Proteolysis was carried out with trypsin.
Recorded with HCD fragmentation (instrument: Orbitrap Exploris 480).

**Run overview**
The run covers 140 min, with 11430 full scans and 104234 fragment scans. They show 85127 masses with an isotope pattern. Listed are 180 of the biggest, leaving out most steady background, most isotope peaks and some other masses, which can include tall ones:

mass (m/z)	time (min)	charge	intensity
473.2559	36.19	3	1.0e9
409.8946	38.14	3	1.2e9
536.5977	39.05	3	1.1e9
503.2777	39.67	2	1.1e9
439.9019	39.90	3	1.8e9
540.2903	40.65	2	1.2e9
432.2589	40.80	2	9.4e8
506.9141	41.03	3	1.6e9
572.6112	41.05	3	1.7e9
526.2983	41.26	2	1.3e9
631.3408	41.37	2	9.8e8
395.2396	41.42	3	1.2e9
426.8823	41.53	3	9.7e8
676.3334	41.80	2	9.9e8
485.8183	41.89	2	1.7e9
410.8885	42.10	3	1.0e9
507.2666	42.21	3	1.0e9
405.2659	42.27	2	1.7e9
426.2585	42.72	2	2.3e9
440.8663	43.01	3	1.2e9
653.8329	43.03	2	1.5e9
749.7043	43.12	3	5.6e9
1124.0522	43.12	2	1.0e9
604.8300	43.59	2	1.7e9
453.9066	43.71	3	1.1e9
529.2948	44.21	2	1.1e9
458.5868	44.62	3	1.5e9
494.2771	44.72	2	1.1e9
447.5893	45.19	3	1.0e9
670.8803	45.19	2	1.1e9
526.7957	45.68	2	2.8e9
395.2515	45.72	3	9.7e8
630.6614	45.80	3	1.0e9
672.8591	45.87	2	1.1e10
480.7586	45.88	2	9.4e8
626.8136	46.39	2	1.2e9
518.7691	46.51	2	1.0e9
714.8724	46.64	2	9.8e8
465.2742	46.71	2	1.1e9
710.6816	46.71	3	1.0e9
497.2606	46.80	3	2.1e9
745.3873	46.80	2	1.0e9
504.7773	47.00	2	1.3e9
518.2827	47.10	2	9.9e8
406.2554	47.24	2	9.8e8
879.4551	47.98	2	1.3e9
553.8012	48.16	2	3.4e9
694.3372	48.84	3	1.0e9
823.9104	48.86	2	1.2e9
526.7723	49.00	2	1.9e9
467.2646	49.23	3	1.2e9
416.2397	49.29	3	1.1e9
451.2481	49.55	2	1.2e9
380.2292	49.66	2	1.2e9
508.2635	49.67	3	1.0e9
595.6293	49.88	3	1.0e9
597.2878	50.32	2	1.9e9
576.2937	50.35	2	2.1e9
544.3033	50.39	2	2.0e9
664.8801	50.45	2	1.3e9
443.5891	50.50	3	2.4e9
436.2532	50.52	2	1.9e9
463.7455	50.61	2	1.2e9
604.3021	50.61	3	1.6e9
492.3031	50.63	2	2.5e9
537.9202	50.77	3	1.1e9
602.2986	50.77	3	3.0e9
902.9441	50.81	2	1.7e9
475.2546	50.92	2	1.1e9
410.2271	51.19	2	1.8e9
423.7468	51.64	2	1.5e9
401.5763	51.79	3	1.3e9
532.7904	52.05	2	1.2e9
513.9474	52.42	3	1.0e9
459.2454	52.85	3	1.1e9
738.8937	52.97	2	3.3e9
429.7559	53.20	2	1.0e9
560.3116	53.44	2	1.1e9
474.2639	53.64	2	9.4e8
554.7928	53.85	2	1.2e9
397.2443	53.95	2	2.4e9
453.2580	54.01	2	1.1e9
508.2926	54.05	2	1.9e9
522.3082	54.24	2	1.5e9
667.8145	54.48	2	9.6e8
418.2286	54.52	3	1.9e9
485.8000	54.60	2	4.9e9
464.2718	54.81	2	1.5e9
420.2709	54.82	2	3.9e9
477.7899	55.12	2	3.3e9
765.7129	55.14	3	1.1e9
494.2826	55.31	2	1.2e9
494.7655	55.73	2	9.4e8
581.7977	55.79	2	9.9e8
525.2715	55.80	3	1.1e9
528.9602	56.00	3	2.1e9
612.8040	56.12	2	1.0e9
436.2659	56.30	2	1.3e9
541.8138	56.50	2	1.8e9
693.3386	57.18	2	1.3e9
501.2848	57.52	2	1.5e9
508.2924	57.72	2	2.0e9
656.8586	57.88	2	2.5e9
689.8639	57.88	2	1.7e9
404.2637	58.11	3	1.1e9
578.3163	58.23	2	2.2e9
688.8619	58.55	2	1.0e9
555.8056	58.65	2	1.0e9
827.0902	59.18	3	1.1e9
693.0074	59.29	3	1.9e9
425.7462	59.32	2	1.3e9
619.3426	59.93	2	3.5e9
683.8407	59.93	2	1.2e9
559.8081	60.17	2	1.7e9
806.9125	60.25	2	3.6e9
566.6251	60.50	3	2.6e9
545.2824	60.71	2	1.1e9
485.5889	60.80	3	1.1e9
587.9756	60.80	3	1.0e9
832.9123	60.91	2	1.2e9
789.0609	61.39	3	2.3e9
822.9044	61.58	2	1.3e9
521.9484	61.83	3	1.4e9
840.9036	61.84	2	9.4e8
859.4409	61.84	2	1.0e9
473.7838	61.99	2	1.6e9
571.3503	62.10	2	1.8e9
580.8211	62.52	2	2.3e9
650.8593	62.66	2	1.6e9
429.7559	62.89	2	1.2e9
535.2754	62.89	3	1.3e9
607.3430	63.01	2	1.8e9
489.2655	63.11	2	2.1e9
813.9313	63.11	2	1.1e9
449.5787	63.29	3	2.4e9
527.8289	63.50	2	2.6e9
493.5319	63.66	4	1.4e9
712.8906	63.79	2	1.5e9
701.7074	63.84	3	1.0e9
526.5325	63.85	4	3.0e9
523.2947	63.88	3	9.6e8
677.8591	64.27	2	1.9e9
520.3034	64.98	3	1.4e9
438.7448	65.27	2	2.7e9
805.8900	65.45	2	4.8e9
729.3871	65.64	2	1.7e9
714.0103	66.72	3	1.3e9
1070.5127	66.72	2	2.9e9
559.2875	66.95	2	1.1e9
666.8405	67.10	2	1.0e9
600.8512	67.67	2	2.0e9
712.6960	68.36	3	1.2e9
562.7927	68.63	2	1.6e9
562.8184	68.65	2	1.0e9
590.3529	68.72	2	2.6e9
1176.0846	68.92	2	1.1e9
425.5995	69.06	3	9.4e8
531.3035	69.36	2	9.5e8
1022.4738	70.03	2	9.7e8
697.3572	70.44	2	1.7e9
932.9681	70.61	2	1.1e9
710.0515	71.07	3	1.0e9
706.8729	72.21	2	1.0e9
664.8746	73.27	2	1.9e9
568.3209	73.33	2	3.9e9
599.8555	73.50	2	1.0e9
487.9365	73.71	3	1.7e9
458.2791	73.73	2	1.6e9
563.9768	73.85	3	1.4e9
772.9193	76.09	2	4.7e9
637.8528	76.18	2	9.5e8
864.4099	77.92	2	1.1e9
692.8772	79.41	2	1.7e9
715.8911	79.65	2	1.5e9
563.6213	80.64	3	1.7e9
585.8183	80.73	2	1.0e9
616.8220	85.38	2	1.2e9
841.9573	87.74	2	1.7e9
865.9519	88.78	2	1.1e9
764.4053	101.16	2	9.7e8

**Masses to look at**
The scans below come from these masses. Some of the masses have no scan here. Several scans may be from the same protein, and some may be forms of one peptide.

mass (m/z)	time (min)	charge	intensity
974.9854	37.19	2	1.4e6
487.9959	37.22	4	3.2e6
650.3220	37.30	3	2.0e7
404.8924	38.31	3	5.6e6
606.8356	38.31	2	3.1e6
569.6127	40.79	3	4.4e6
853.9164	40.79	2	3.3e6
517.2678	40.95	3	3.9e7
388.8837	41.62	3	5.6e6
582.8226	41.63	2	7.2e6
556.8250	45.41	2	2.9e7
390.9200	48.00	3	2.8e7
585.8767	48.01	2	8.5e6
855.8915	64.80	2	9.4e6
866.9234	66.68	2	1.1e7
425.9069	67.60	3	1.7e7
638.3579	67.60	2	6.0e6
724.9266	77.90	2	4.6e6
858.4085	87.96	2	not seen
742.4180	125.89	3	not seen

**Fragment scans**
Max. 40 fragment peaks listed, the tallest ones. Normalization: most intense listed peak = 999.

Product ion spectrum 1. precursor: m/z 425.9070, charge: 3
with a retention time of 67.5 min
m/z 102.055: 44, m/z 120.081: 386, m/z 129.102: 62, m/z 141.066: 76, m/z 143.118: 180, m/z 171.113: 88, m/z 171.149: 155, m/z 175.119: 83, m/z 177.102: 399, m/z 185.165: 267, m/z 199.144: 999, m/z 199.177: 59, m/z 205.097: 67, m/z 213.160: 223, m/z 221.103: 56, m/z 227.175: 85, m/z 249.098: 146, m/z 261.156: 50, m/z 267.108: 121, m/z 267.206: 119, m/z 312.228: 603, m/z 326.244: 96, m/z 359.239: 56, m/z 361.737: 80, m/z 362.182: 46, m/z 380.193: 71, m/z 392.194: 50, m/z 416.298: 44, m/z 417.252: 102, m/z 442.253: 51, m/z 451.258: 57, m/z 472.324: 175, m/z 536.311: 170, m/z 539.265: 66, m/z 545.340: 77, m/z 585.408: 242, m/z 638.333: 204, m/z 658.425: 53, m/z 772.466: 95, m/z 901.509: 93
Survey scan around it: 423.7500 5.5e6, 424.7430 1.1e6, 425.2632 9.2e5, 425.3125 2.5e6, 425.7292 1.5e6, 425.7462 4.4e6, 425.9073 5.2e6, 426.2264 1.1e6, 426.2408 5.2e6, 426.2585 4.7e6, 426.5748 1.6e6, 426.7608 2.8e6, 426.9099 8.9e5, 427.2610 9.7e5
ID: GFGLENLELKR
ID confidence: 99%
Protein: Dihydrolipoyl dehydrogenase (lpdA, A0AAQ0LLI9, Bacteroides intestinalis)
Ions assigned:
102.06,Imm-E
120.08,Imm-F
175.12,y_1
177.10,a_2
205.10,b_2
416.30,y_3
442.25,y_7-H2O²⁺
451.26,y_7²⁺
536.31,y_9²⁺
545.34,y_4
658.43,y_5
772.47,y_6
901.51,y_7
Probable co-eluting peptide: LVVFMNK, 2+, precursor 425.75. Ions: b_2 213.16, y_2 261.16, b_3 312.23, y_3 392.19, y_4 539.27, y_5 638.33

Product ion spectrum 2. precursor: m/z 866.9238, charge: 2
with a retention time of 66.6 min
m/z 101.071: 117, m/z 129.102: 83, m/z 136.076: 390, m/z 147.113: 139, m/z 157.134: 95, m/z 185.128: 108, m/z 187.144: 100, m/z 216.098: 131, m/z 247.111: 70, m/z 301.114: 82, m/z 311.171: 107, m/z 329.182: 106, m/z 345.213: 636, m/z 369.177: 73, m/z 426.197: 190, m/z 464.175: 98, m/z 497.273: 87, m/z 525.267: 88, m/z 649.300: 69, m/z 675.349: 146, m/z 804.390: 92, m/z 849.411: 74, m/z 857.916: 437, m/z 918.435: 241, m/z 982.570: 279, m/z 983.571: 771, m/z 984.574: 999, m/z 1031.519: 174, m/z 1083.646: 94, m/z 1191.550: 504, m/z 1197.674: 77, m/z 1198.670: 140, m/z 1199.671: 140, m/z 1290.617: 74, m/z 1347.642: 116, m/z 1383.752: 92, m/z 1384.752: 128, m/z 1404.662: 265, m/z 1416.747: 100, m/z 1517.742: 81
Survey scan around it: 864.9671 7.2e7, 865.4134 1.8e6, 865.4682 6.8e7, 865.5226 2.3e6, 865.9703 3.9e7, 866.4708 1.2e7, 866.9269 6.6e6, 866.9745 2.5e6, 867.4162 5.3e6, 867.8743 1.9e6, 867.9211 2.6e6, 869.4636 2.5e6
ID: QSLGGVC(+57.02)LNEGC(+57.02)IPTK
ID confidence: 99%
Protein: Dihydrolipoyl dehydrogenase (lpdA, A0AAQ0LLI9, Bacteroides intestinalis)
Ions assigned:
101.07,a_1
129.10,y_1-H2O
147.11,y_1
216.10,b_2
301.11,internal NEG
311.17,b_3-H2O
329.18,b_3
345.21,y_3
369.18,b_4-NH3
426.20,b_5-NH3
525.27,b_6-NH3
675.35,y_6
804.39,y_7
857.92,parent-H2O²⁺
918.44,y_8
1031.52,y_9
1191.55,y_10
1290.62,y_11
1347.64,y_12
1404.66,y_13
1517.74,y_14

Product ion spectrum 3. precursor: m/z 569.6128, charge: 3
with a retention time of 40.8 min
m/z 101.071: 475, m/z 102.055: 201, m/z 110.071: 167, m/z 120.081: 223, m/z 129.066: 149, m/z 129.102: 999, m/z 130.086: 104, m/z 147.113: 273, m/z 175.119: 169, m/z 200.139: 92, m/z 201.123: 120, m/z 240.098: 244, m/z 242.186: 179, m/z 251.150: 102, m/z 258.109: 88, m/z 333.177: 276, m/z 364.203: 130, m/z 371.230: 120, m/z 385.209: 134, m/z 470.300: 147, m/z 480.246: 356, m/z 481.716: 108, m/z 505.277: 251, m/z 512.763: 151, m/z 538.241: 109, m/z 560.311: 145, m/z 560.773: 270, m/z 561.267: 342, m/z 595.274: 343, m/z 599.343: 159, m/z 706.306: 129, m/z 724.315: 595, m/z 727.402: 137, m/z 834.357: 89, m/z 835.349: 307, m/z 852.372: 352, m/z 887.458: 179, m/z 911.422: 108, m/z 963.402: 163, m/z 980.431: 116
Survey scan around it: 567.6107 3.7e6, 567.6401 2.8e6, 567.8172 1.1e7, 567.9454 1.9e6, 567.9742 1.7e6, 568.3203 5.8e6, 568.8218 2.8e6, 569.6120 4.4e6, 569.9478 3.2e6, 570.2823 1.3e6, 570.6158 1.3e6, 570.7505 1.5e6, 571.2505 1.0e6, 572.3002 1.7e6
ID: LKEVEQQQEDFGEK
ID confidence: 99%
Protein: Glycoside hydrolase family 2 protein (EAJ06_08410, A0A4Q5HF49, Bacteroides intestinalis)
Ions assigned:
101.07,Imm-Q
102.06,Imm-E
120.08,Imm-F
129.10,y_1-H2O
130.09,y_1-NH3
147.11,y_1
240.10,internal EQ-H2O
242.19,b_2
258.11,internal EQ
333.18,y_3
364.20,b_6²⁺
371.23,b_3
470.30,b_4
480.25,y_4
481.72,y_8-H2O²⁺
595.27,y_5
599.34,b_5
706.31,y_6-H2O
724.32,y_6
727.40,b_6
834.36,y_7-H2O
835.35,y_7-NH3
852.37,y_7
963.40,y_8-NH3
980.43,y_8

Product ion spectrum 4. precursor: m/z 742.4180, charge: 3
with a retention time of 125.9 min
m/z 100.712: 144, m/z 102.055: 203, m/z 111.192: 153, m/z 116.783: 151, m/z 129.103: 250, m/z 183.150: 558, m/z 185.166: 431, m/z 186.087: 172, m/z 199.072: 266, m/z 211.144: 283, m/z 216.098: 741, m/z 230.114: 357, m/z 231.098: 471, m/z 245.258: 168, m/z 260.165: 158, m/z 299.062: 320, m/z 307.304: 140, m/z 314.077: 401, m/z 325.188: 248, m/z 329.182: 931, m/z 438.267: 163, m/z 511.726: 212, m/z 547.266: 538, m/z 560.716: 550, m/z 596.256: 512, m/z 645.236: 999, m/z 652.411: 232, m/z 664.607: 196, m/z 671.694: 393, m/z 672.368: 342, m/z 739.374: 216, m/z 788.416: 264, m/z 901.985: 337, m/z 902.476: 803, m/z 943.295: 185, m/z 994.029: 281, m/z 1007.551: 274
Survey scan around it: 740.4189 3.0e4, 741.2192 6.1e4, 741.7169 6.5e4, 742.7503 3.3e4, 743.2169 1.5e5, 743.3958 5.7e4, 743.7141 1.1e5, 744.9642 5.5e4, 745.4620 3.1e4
ID: unassigned

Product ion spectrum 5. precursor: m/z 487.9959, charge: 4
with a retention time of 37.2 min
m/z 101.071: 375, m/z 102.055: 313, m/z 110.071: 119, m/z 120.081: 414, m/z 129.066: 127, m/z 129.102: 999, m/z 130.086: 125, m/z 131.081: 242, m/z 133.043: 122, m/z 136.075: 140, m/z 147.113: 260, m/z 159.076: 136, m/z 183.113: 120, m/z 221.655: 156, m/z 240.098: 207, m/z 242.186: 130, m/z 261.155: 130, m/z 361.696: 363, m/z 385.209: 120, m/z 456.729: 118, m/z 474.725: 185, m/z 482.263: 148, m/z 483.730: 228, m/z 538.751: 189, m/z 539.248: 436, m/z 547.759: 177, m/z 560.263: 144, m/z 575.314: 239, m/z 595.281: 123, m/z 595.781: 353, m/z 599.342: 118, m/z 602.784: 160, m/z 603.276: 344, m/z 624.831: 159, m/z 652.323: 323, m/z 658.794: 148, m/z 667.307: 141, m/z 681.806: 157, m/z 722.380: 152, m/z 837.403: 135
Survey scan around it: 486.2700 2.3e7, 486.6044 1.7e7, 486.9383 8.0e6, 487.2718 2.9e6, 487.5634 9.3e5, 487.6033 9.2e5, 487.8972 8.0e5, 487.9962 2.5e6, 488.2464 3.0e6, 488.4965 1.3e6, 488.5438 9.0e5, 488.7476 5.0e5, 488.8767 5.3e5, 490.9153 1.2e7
Relative to scan 3, the neutral mass is about 242.14 Da heavier. Shared peaks include that scan's b_2, b_5 and y_1. Moved by the same mass: scan 3's y_3 to 575.31 (y_5 here), y_4 to 722.38 (y_6 here), y_5 to 837.40 (y_7 here).
ID: LKEVEQQQEDFGEKNK
ID confidence: 99%
Protein: Glycoside hydrolase family 2 protein (EAJ06_08410, A0A4Q5HF49, Bacteroides intestinalis)
Ions assigned:
101.07,Imm-Q
102.06,Imm-E
120.08,Imm-F
129.10,y_1-H2O
130.09,y_1-NH3
131.08,y_2²⁺
147.11,y_1
242.19,b_2
261.16,y_2
361.70,y_6²⁺
474.73,y_8-H2O²⁺
483.73,y_8²⁺
538.75,y_9-H2O²⁺
539.25,y_9-NH3²⁺
547.76,y_9²⁺
575.31,y_5
599.34,b_5
602.78,y_10-H2O²⁺
603.28,y_10-NH3²⁺
667.31,y_11-NH3²⁺
722.38,y_6
837.40,y_7

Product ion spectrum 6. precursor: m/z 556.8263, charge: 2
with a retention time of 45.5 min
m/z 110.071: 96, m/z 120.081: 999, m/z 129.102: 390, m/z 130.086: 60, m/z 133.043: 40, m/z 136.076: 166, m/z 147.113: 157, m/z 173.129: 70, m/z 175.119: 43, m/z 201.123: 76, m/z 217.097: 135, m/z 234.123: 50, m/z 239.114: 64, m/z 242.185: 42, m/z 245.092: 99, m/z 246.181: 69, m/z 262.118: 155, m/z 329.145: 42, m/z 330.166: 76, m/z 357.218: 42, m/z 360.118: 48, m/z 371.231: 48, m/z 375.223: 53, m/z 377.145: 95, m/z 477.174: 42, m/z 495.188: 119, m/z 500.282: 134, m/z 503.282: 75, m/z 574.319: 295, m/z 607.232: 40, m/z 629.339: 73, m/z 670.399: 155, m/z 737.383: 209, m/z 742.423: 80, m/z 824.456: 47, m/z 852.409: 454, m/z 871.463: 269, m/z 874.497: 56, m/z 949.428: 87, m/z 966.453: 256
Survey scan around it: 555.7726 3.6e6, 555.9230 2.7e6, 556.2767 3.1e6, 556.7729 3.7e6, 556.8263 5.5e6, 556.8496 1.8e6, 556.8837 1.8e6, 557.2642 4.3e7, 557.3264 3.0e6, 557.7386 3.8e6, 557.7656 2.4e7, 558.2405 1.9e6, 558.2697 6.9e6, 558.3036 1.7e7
ID: none found
Part of the spectrum fits: FNDYAQEVK, 2+, precursor 557.26. Ions: y_1 147.11, y_2 246.18, b_2 262.12, y_3 375.22, b_3 377.15, y_4 503.28, y_5 574.32, y_6 737.38, y_7 852.41, y_8 966.45

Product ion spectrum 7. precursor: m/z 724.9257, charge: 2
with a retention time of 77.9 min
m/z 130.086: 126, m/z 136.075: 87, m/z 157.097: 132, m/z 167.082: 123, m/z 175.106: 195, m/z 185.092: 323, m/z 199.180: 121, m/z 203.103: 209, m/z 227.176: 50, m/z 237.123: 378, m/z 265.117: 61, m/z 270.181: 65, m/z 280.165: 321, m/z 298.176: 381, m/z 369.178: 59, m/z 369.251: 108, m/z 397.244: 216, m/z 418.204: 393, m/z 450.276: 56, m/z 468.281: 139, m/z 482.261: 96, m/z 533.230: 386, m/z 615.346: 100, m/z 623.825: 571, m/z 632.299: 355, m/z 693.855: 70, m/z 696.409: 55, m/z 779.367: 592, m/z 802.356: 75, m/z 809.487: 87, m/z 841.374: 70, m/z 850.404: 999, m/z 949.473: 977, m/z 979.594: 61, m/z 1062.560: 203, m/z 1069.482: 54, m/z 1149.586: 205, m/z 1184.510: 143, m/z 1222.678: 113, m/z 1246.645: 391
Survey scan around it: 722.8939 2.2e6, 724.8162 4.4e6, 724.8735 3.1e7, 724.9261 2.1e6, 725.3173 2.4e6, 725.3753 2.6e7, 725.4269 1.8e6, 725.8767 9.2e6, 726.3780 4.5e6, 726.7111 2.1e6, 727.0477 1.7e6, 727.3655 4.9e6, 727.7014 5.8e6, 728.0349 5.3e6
ID: ILGDAGILANPAPVK
ID confidence: 90%
Protein: Glycoside hydrolase family 2 protein (EAJ06_08410, A0A4Q5HF49, Bacteroides intestinalis)
Ions assigned:
130.09,y_1-NH3
199.18,a_2
227.18,b_2
397.24,y_4-NH3
696.41,y_7
809.49,y_8
979.59,y_10
1222.68,y_13
Probable co-eluting peptide: TTPSIVAFVDGGER, 2+, precursor 724.87. Ions: b_2 203.10, y_4 418.20, y_5 533.23, y_6 632.30, y_7 779.37, y_8 850.40, y_9 949.47, y_10 1062.56, y_11 1149.59, y_12 1246.65

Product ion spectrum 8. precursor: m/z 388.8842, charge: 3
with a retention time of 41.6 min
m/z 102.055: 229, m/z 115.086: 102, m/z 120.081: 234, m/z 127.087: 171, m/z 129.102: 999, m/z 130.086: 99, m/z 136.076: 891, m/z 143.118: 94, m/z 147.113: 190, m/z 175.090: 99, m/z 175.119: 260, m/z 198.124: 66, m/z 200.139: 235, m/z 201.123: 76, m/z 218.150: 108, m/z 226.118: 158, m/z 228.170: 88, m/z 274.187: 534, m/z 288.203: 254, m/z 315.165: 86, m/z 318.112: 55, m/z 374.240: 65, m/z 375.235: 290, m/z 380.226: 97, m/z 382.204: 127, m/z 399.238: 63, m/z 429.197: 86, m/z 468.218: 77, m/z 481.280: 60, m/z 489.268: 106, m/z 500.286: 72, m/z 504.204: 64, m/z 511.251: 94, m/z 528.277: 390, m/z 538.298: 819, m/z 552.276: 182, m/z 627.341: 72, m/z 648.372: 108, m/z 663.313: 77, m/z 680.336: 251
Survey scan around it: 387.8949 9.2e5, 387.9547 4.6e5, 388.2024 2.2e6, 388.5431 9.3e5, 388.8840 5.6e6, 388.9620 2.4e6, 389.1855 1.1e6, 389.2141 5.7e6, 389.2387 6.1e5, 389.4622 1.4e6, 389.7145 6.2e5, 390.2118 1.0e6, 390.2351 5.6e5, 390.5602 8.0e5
ID: KVGNEVYSIR
ID confidence: 99%
Protein: Glycosyl hydrolase family protein (DWX27_12380, A0A3E4IMG6, Bacteroides intestinalis)
Ions assigned:
102.06,Imm-E
136.08,Imm-Y
175.12,y_1
201.12,internal SI
228.17,b_2
288.20,y_2
375.24,y_3
382.20,b_4-NH3
399.24,b_4
500.29,a_5
511.25,b_5-NH3
528.28,b_5
538.30,y_4
627.34,b_6

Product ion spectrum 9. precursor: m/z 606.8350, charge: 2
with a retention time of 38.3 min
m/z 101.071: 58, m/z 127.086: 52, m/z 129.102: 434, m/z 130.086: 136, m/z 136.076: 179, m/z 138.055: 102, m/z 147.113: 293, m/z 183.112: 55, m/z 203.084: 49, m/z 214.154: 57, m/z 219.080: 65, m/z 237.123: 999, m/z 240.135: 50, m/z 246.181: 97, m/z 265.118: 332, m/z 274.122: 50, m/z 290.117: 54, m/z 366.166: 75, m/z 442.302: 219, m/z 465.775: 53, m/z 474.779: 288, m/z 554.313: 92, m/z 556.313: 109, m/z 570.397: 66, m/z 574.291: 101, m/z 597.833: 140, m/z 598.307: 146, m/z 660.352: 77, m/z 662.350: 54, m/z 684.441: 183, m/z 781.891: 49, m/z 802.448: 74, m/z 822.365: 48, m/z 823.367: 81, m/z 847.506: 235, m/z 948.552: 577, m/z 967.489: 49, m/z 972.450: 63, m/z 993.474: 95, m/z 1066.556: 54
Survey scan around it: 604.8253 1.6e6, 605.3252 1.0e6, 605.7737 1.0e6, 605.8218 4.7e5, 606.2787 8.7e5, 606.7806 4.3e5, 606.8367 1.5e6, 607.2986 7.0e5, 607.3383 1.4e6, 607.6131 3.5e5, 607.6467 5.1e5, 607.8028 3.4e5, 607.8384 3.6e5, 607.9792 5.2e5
ID: TYTYNKPVVK
ID confidence: 99%
Protein: Glycoside hydrolase family 2 protein (EAJ06_08410, A0A4Q5HF49, Bacteroides intestinalis)
Ions assigned:
129.10,y_1-H2O
130.09,y_1-NH3
136.08,Imm-Y
147.11,y_1
237.12,a_2
246.18,y_2
265.12,b_2
366.17,b_3
442.30,y_4
465.78,y_8-H2O²⁺
474.78,y_8²⁺
556.31,y_9²⁺
570.40,y_5
597.83,parent-H2O²⁺
684.44,y_6
847.51,y_7
948.55,y_8
967.49,b_8
1066.56,b_9

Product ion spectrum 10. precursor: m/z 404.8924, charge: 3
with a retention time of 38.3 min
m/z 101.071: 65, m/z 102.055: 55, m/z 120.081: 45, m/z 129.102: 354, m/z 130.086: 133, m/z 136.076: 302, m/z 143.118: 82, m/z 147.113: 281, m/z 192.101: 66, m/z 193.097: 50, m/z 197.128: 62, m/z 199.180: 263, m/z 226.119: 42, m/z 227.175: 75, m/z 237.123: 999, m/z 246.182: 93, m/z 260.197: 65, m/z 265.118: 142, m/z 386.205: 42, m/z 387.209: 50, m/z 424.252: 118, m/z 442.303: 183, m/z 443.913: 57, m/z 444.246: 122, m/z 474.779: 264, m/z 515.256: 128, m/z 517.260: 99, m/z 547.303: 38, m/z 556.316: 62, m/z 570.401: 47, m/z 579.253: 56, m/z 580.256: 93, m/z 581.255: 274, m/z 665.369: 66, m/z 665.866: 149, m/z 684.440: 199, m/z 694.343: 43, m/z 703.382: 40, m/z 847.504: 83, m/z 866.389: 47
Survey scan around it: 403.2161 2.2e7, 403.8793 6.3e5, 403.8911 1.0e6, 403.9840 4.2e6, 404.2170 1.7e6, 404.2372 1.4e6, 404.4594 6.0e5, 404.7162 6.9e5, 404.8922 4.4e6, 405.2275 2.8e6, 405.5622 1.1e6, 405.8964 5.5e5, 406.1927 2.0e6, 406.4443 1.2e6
The same neutral mass as scan 9, in a different charge state and at about the same time. Recurring here: scan 9's y_1, y_2, y_4, y_5, y_6, y_7, y_8²⁺ and y_9²⁺.
ID: TYTYNKPVVK
ID confidence: 99%
Protein: Glycoside hydrolase family 2 protein (EAJ06_08410, A0A4Q5HF49, Bacteroides intestinalis)
Ions assigned:
129.10,y_1-H2O
130.09,y_1-NH3
136.08,Imm-Y
147.11,y_1
197.13,internal PV
237.12,a_2
246.18,y_2
265.12,b_2
424.25,y_7²⁺
442.30,y_4
474.78,y_8²⁺
547.30,y_9-H2O²⁺
556.32,y_9²⁺
570.40,y_5
684.44,y_6
847.50,y_7

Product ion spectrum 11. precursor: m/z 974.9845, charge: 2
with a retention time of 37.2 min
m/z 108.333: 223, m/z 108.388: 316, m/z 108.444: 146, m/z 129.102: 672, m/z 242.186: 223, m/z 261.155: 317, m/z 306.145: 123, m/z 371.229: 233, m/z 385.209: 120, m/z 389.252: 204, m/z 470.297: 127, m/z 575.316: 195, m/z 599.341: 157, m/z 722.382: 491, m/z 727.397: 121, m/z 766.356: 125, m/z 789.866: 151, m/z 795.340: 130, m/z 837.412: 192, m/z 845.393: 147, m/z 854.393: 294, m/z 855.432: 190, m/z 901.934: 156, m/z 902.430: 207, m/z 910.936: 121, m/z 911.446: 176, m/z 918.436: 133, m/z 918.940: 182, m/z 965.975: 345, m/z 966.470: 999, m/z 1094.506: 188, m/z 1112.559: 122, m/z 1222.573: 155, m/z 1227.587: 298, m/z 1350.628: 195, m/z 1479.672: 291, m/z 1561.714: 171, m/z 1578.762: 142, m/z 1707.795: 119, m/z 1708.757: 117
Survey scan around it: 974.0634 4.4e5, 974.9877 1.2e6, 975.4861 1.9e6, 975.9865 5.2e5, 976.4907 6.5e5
Same neutral mass as scan 5, at another charge and at about the same time. Recurring here: scan 5's b_2, b_5, y_2, y_5, y_6 and y_7.
ID: LKEVEQQQEDFGEKNK
ID confidence: 99%
Protein: Glycoside hydrolase family 2 protein (EAJ06_08410, A0A4Q5HF49, Bacteroides intestinalis)
Ions assigned:
129.10,y_1-H2O
242.19,b_2
261.16,y_2
371.23,b_3
389.25,y_3
470.30,b_4
575.32,y_5
599.34,b_5
722.38,y_6
727.40,b_6
789.87,y_13²⁺
837.41,y_7
845.39,y_14-H2O²⁺
854.39,y_14²⁺
901.93,b_15²⁺
902.43,b_15²⁺ 13C
918.44,y_15²⁺
918.94,y_15²⁺ 13C
965.98,parent-H2O²⁺
1094.51,y_9
1112.56,b_9
1222.57,y_10
1227.59,b_10
1350.63,y_11
1479.67,y_12
1561.71,y_13-NH3
1707.80,y_14

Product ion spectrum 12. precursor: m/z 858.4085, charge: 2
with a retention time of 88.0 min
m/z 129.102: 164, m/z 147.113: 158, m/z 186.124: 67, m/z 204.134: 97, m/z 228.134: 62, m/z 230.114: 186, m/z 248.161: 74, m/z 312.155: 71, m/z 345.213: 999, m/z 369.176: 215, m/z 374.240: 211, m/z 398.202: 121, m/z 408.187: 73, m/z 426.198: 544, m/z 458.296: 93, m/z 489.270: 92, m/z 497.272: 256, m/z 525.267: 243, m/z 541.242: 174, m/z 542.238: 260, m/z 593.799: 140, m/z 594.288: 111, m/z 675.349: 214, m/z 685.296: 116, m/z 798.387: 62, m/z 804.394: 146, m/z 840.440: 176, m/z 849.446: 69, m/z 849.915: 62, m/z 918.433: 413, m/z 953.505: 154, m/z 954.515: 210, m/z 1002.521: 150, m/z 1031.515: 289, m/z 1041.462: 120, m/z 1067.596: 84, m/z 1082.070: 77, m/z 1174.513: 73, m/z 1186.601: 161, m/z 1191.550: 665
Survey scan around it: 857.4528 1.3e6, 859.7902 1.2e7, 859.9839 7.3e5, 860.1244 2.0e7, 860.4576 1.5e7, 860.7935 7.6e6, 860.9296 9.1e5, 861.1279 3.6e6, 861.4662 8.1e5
Against scan 2, this peptide measures about 17.03 Da lighter. Shared peaks include scan 2's y_1, y_3, y_6, y_7, y_8, y_9 and y_10. Moved by the same mass: scan 2's b_3 to 312.16.
ID: (-17.03)-QSLGGVC(+57.02)LNEGC(+57.02)IPTK
ID confidence: 99%
Protein: Dihydrolipoyl dehydrogenase (lpdA, A0AAQ0LLI9, Bacteroides intestinalis)
Ions assigned:
129.10,y_1-H2O
147.11,y_1
228.13,internal LN
248.16,y_2
312.16,b_3
345.21,y_3
369.18,b_4
398.20,a_5
408.19,b_5-H2O
426.20,b_5
458.30,y_4
497.27,a_6
525.27,b_6
675.35,y_6
685.30,b_7
798.39,b_8
804.39,y_7
918.43,y_8
1031.52,y_9
1041.46,b_10
1174.51,y_10-NH3
1191.55,y_10

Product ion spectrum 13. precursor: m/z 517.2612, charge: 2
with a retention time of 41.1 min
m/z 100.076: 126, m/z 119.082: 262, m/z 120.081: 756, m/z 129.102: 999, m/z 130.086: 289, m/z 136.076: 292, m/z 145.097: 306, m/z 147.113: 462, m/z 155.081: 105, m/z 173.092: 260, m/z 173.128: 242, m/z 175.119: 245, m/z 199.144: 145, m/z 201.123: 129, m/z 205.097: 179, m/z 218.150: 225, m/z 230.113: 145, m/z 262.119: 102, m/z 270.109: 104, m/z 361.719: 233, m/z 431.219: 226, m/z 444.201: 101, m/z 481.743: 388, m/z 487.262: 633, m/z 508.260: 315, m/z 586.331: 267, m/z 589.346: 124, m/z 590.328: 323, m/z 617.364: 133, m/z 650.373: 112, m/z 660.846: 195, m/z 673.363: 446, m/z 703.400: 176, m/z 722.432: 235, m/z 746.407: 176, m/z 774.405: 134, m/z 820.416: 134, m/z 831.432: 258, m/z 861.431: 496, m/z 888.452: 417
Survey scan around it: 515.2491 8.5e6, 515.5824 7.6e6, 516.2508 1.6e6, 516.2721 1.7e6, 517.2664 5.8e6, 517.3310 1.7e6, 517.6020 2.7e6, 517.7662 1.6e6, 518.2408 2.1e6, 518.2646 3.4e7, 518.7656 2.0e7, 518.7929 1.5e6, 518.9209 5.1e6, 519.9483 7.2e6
ID: no confident match

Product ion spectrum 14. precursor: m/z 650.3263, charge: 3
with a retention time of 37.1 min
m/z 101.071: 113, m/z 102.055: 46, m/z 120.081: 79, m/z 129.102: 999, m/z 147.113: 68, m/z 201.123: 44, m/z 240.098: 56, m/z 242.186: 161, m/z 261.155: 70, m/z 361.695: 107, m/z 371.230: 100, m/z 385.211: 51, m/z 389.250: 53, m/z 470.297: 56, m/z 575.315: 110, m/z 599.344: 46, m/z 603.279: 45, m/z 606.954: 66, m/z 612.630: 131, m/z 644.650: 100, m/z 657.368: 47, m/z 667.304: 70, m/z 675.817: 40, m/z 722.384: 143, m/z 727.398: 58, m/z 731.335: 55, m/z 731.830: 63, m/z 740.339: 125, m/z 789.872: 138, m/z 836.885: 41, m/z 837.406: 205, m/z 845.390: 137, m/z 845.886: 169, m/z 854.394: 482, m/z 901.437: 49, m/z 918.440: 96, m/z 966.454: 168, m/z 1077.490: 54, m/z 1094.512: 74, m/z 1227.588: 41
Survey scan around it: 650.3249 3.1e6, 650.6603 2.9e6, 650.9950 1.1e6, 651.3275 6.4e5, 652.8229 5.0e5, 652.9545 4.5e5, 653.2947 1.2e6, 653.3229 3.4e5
Same neutral mass as scan 5, in a different charge state and at about the same time. The peaks in common include scan 5's b_2, b_5, y_1, y_2, y_5, y_6, y_6²⁺ and y_7.
ID: LKEVEQQQEDFGEKNK
ID confidence: 99%
Protein: Glycoside hydrolase family 2 protein (EAJ06_08410, A0A4Q5HF49, Bacteroides intestinalis)
Ions assigned:
101.07,Imm-Q
102.06,Imm-E
120.08,Imm-F
129.10,y_1-H2O
147.11,y_1
242.19,b_2
261.16,y_2
361.70,y_6²⁺
371.23,b_3
389.25,y_3
470.30,b_4
575.32,y_5
599.34,b_5
603.28,y_10-NH3²⁺
612.63,y_15³⁺
644.65,parent-NH3³⁺
667.30,y_11-NH3²⁺
675.82,y_11²⁺
722.38,y_6
727.40,b_6
731.34,y_12-H2O²⁺
731.83,y_12-NH3²⁺
740.34,y_12²⁺
789.87,y_13²⁺
837.41,y_7
845.39,y_14-H2O²⁺
845.89,y_14-NH3²⁺
854.39,y_14²⁺
918.44,y_15²⁺
966.45,y_8
1077.49,y_9-NH3
1094.51,y_9
1227.59,b_10

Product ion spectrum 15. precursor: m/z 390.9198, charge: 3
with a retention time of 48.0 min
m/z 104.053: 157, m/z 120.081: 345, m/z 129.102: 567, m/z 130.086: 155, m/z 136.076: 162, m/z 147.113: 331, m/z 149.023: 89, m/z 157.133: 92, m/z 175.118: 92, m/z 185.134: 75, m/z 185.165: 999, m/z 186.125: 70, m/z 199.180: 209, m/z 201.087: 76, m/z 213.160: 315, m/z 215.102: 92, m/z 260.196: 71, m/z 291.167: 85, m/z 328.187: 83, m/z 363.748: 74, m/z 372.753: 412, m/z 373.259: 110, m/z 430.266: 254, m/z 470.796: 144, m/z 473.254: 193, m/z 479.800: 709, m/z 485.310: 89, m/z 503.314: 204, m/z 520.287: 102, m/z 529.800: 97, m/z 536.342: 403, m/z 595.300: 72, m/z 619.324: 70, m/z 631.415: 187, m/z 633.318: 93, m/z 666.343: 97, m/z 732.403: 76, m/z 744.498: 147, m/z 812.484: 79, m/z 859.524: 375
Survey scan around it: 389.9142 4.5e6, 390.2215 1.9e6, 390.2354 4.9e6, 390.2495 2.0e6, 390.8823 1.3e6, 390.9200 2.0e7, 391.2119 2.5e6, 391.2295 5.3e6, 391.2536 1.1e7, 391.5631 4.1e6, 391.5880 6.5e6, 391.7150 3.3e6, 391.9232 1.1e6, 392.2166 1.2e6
ID: VIVDLKDKIK
ID confidence: 99%
Protein: Holliday junction branch migration complex subunit RuvA (ruvA, A0A415N7H5, Bacteroides intestinalis)
Ions assigned:
129.10,y_1-H2O
130.09,y_1-NH3
147.11,y_1
185.17,a_2
213.16,b_2
215.10,internal VD
260.20,y_2
328.19,internal IVD
363.75,y_6-H2O²⁺
372.75,y_6²⁺
430.27,y_7²⁺
470.80,y_8-H2O²⁺
479.80,y_8²⁺
485.31,y_4-H2O
503.31,y_4
536.34,y_9²⁺
631.42,y_5
744.50,y_6
859.52,y_7

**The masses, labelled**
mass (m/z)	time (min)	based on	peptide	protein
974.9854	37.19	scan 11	LKEVEQQQEDFGEKNK	Glycoside hydrolase family 2 protein (A0A4Q5HF49)
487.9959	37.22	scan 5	LKEVEQQQEDFGEKNK	Glycoside hydrolase family 2 protein (A0A4Q5HF49)
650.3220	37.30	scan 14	LKEVEQQQEDFGEKNK	Glycoside hydrolase family 2 protein (A0A4Q5HF49)
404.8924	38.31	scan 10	TYTYNKPVVK	Glycoside hydrolase family 2 protein (A0A4Q5HF49)
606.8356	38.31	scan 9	TYTYNKPVVK	Glycoside hydrolase family 2 protein (A0A4Q5HF49)
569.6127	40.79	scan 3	LKEVEQQQEDFGEK	Glycoside hydrolase family 2 protein (A0A4Q5HF49)
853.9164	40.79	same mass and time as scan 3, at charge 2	LKEVEQQQEDFGEK	Glycoside hydrolase family 2 protein (A0A4Q5HF49)
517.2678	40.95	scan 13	unknown	-
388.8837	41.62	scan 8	KVGNEVYSIR	Glycosyl hydrolase family protein (A0A3E4IMG6)
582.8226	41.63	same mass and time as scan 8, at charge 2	KVGNEVYSIR	Glycosyl hydrolase family protein (A0A3E4IMG6)
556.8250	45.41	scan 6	unknown	-
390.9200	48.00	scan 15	VIVDLKDKIK	ruvA
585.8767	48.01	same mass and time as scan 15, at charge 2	VIVDLKDKIK	ruvA
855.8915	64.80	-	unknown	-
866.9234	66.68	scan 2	QSLGGVC(+57.02)LNEGC(+57.02)IPTK	lpdA
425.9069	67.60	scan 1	GFGLENLELKR	lpdA
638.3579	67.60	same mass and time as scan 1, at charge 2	GFGLENLELKR	lpdA
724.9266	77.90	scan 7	ILGDAGILANPAPVK	Glycoside hydrolase family 2 protein (A0A4Q5HF49)
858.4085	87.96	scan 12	(-17.03)-QSLGGVC(+57.02)LNEGC(+57.02)IPTK	lpdA
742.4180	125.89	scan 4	unknown	-

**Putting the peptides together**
- Scans 1, 2 and 12: 2 peptides of Dihydrolipoyl dehydrogenase (lpdA, A0AAQ0LLI9, Bacteroides intestinalis). These scans cover residues 34-49 and 275-285 of its 452 residues.
- Scans 3, 5, 7, 9, 10, 11 and 14: 4 peptides of Glycoside hydrolase family 2 protein (EAJ06_08410, A0A4Q5HF49, Bacteroides intestinalis). These scans cover residues 656-665, 773-787 and 877-892 of its 892 residues.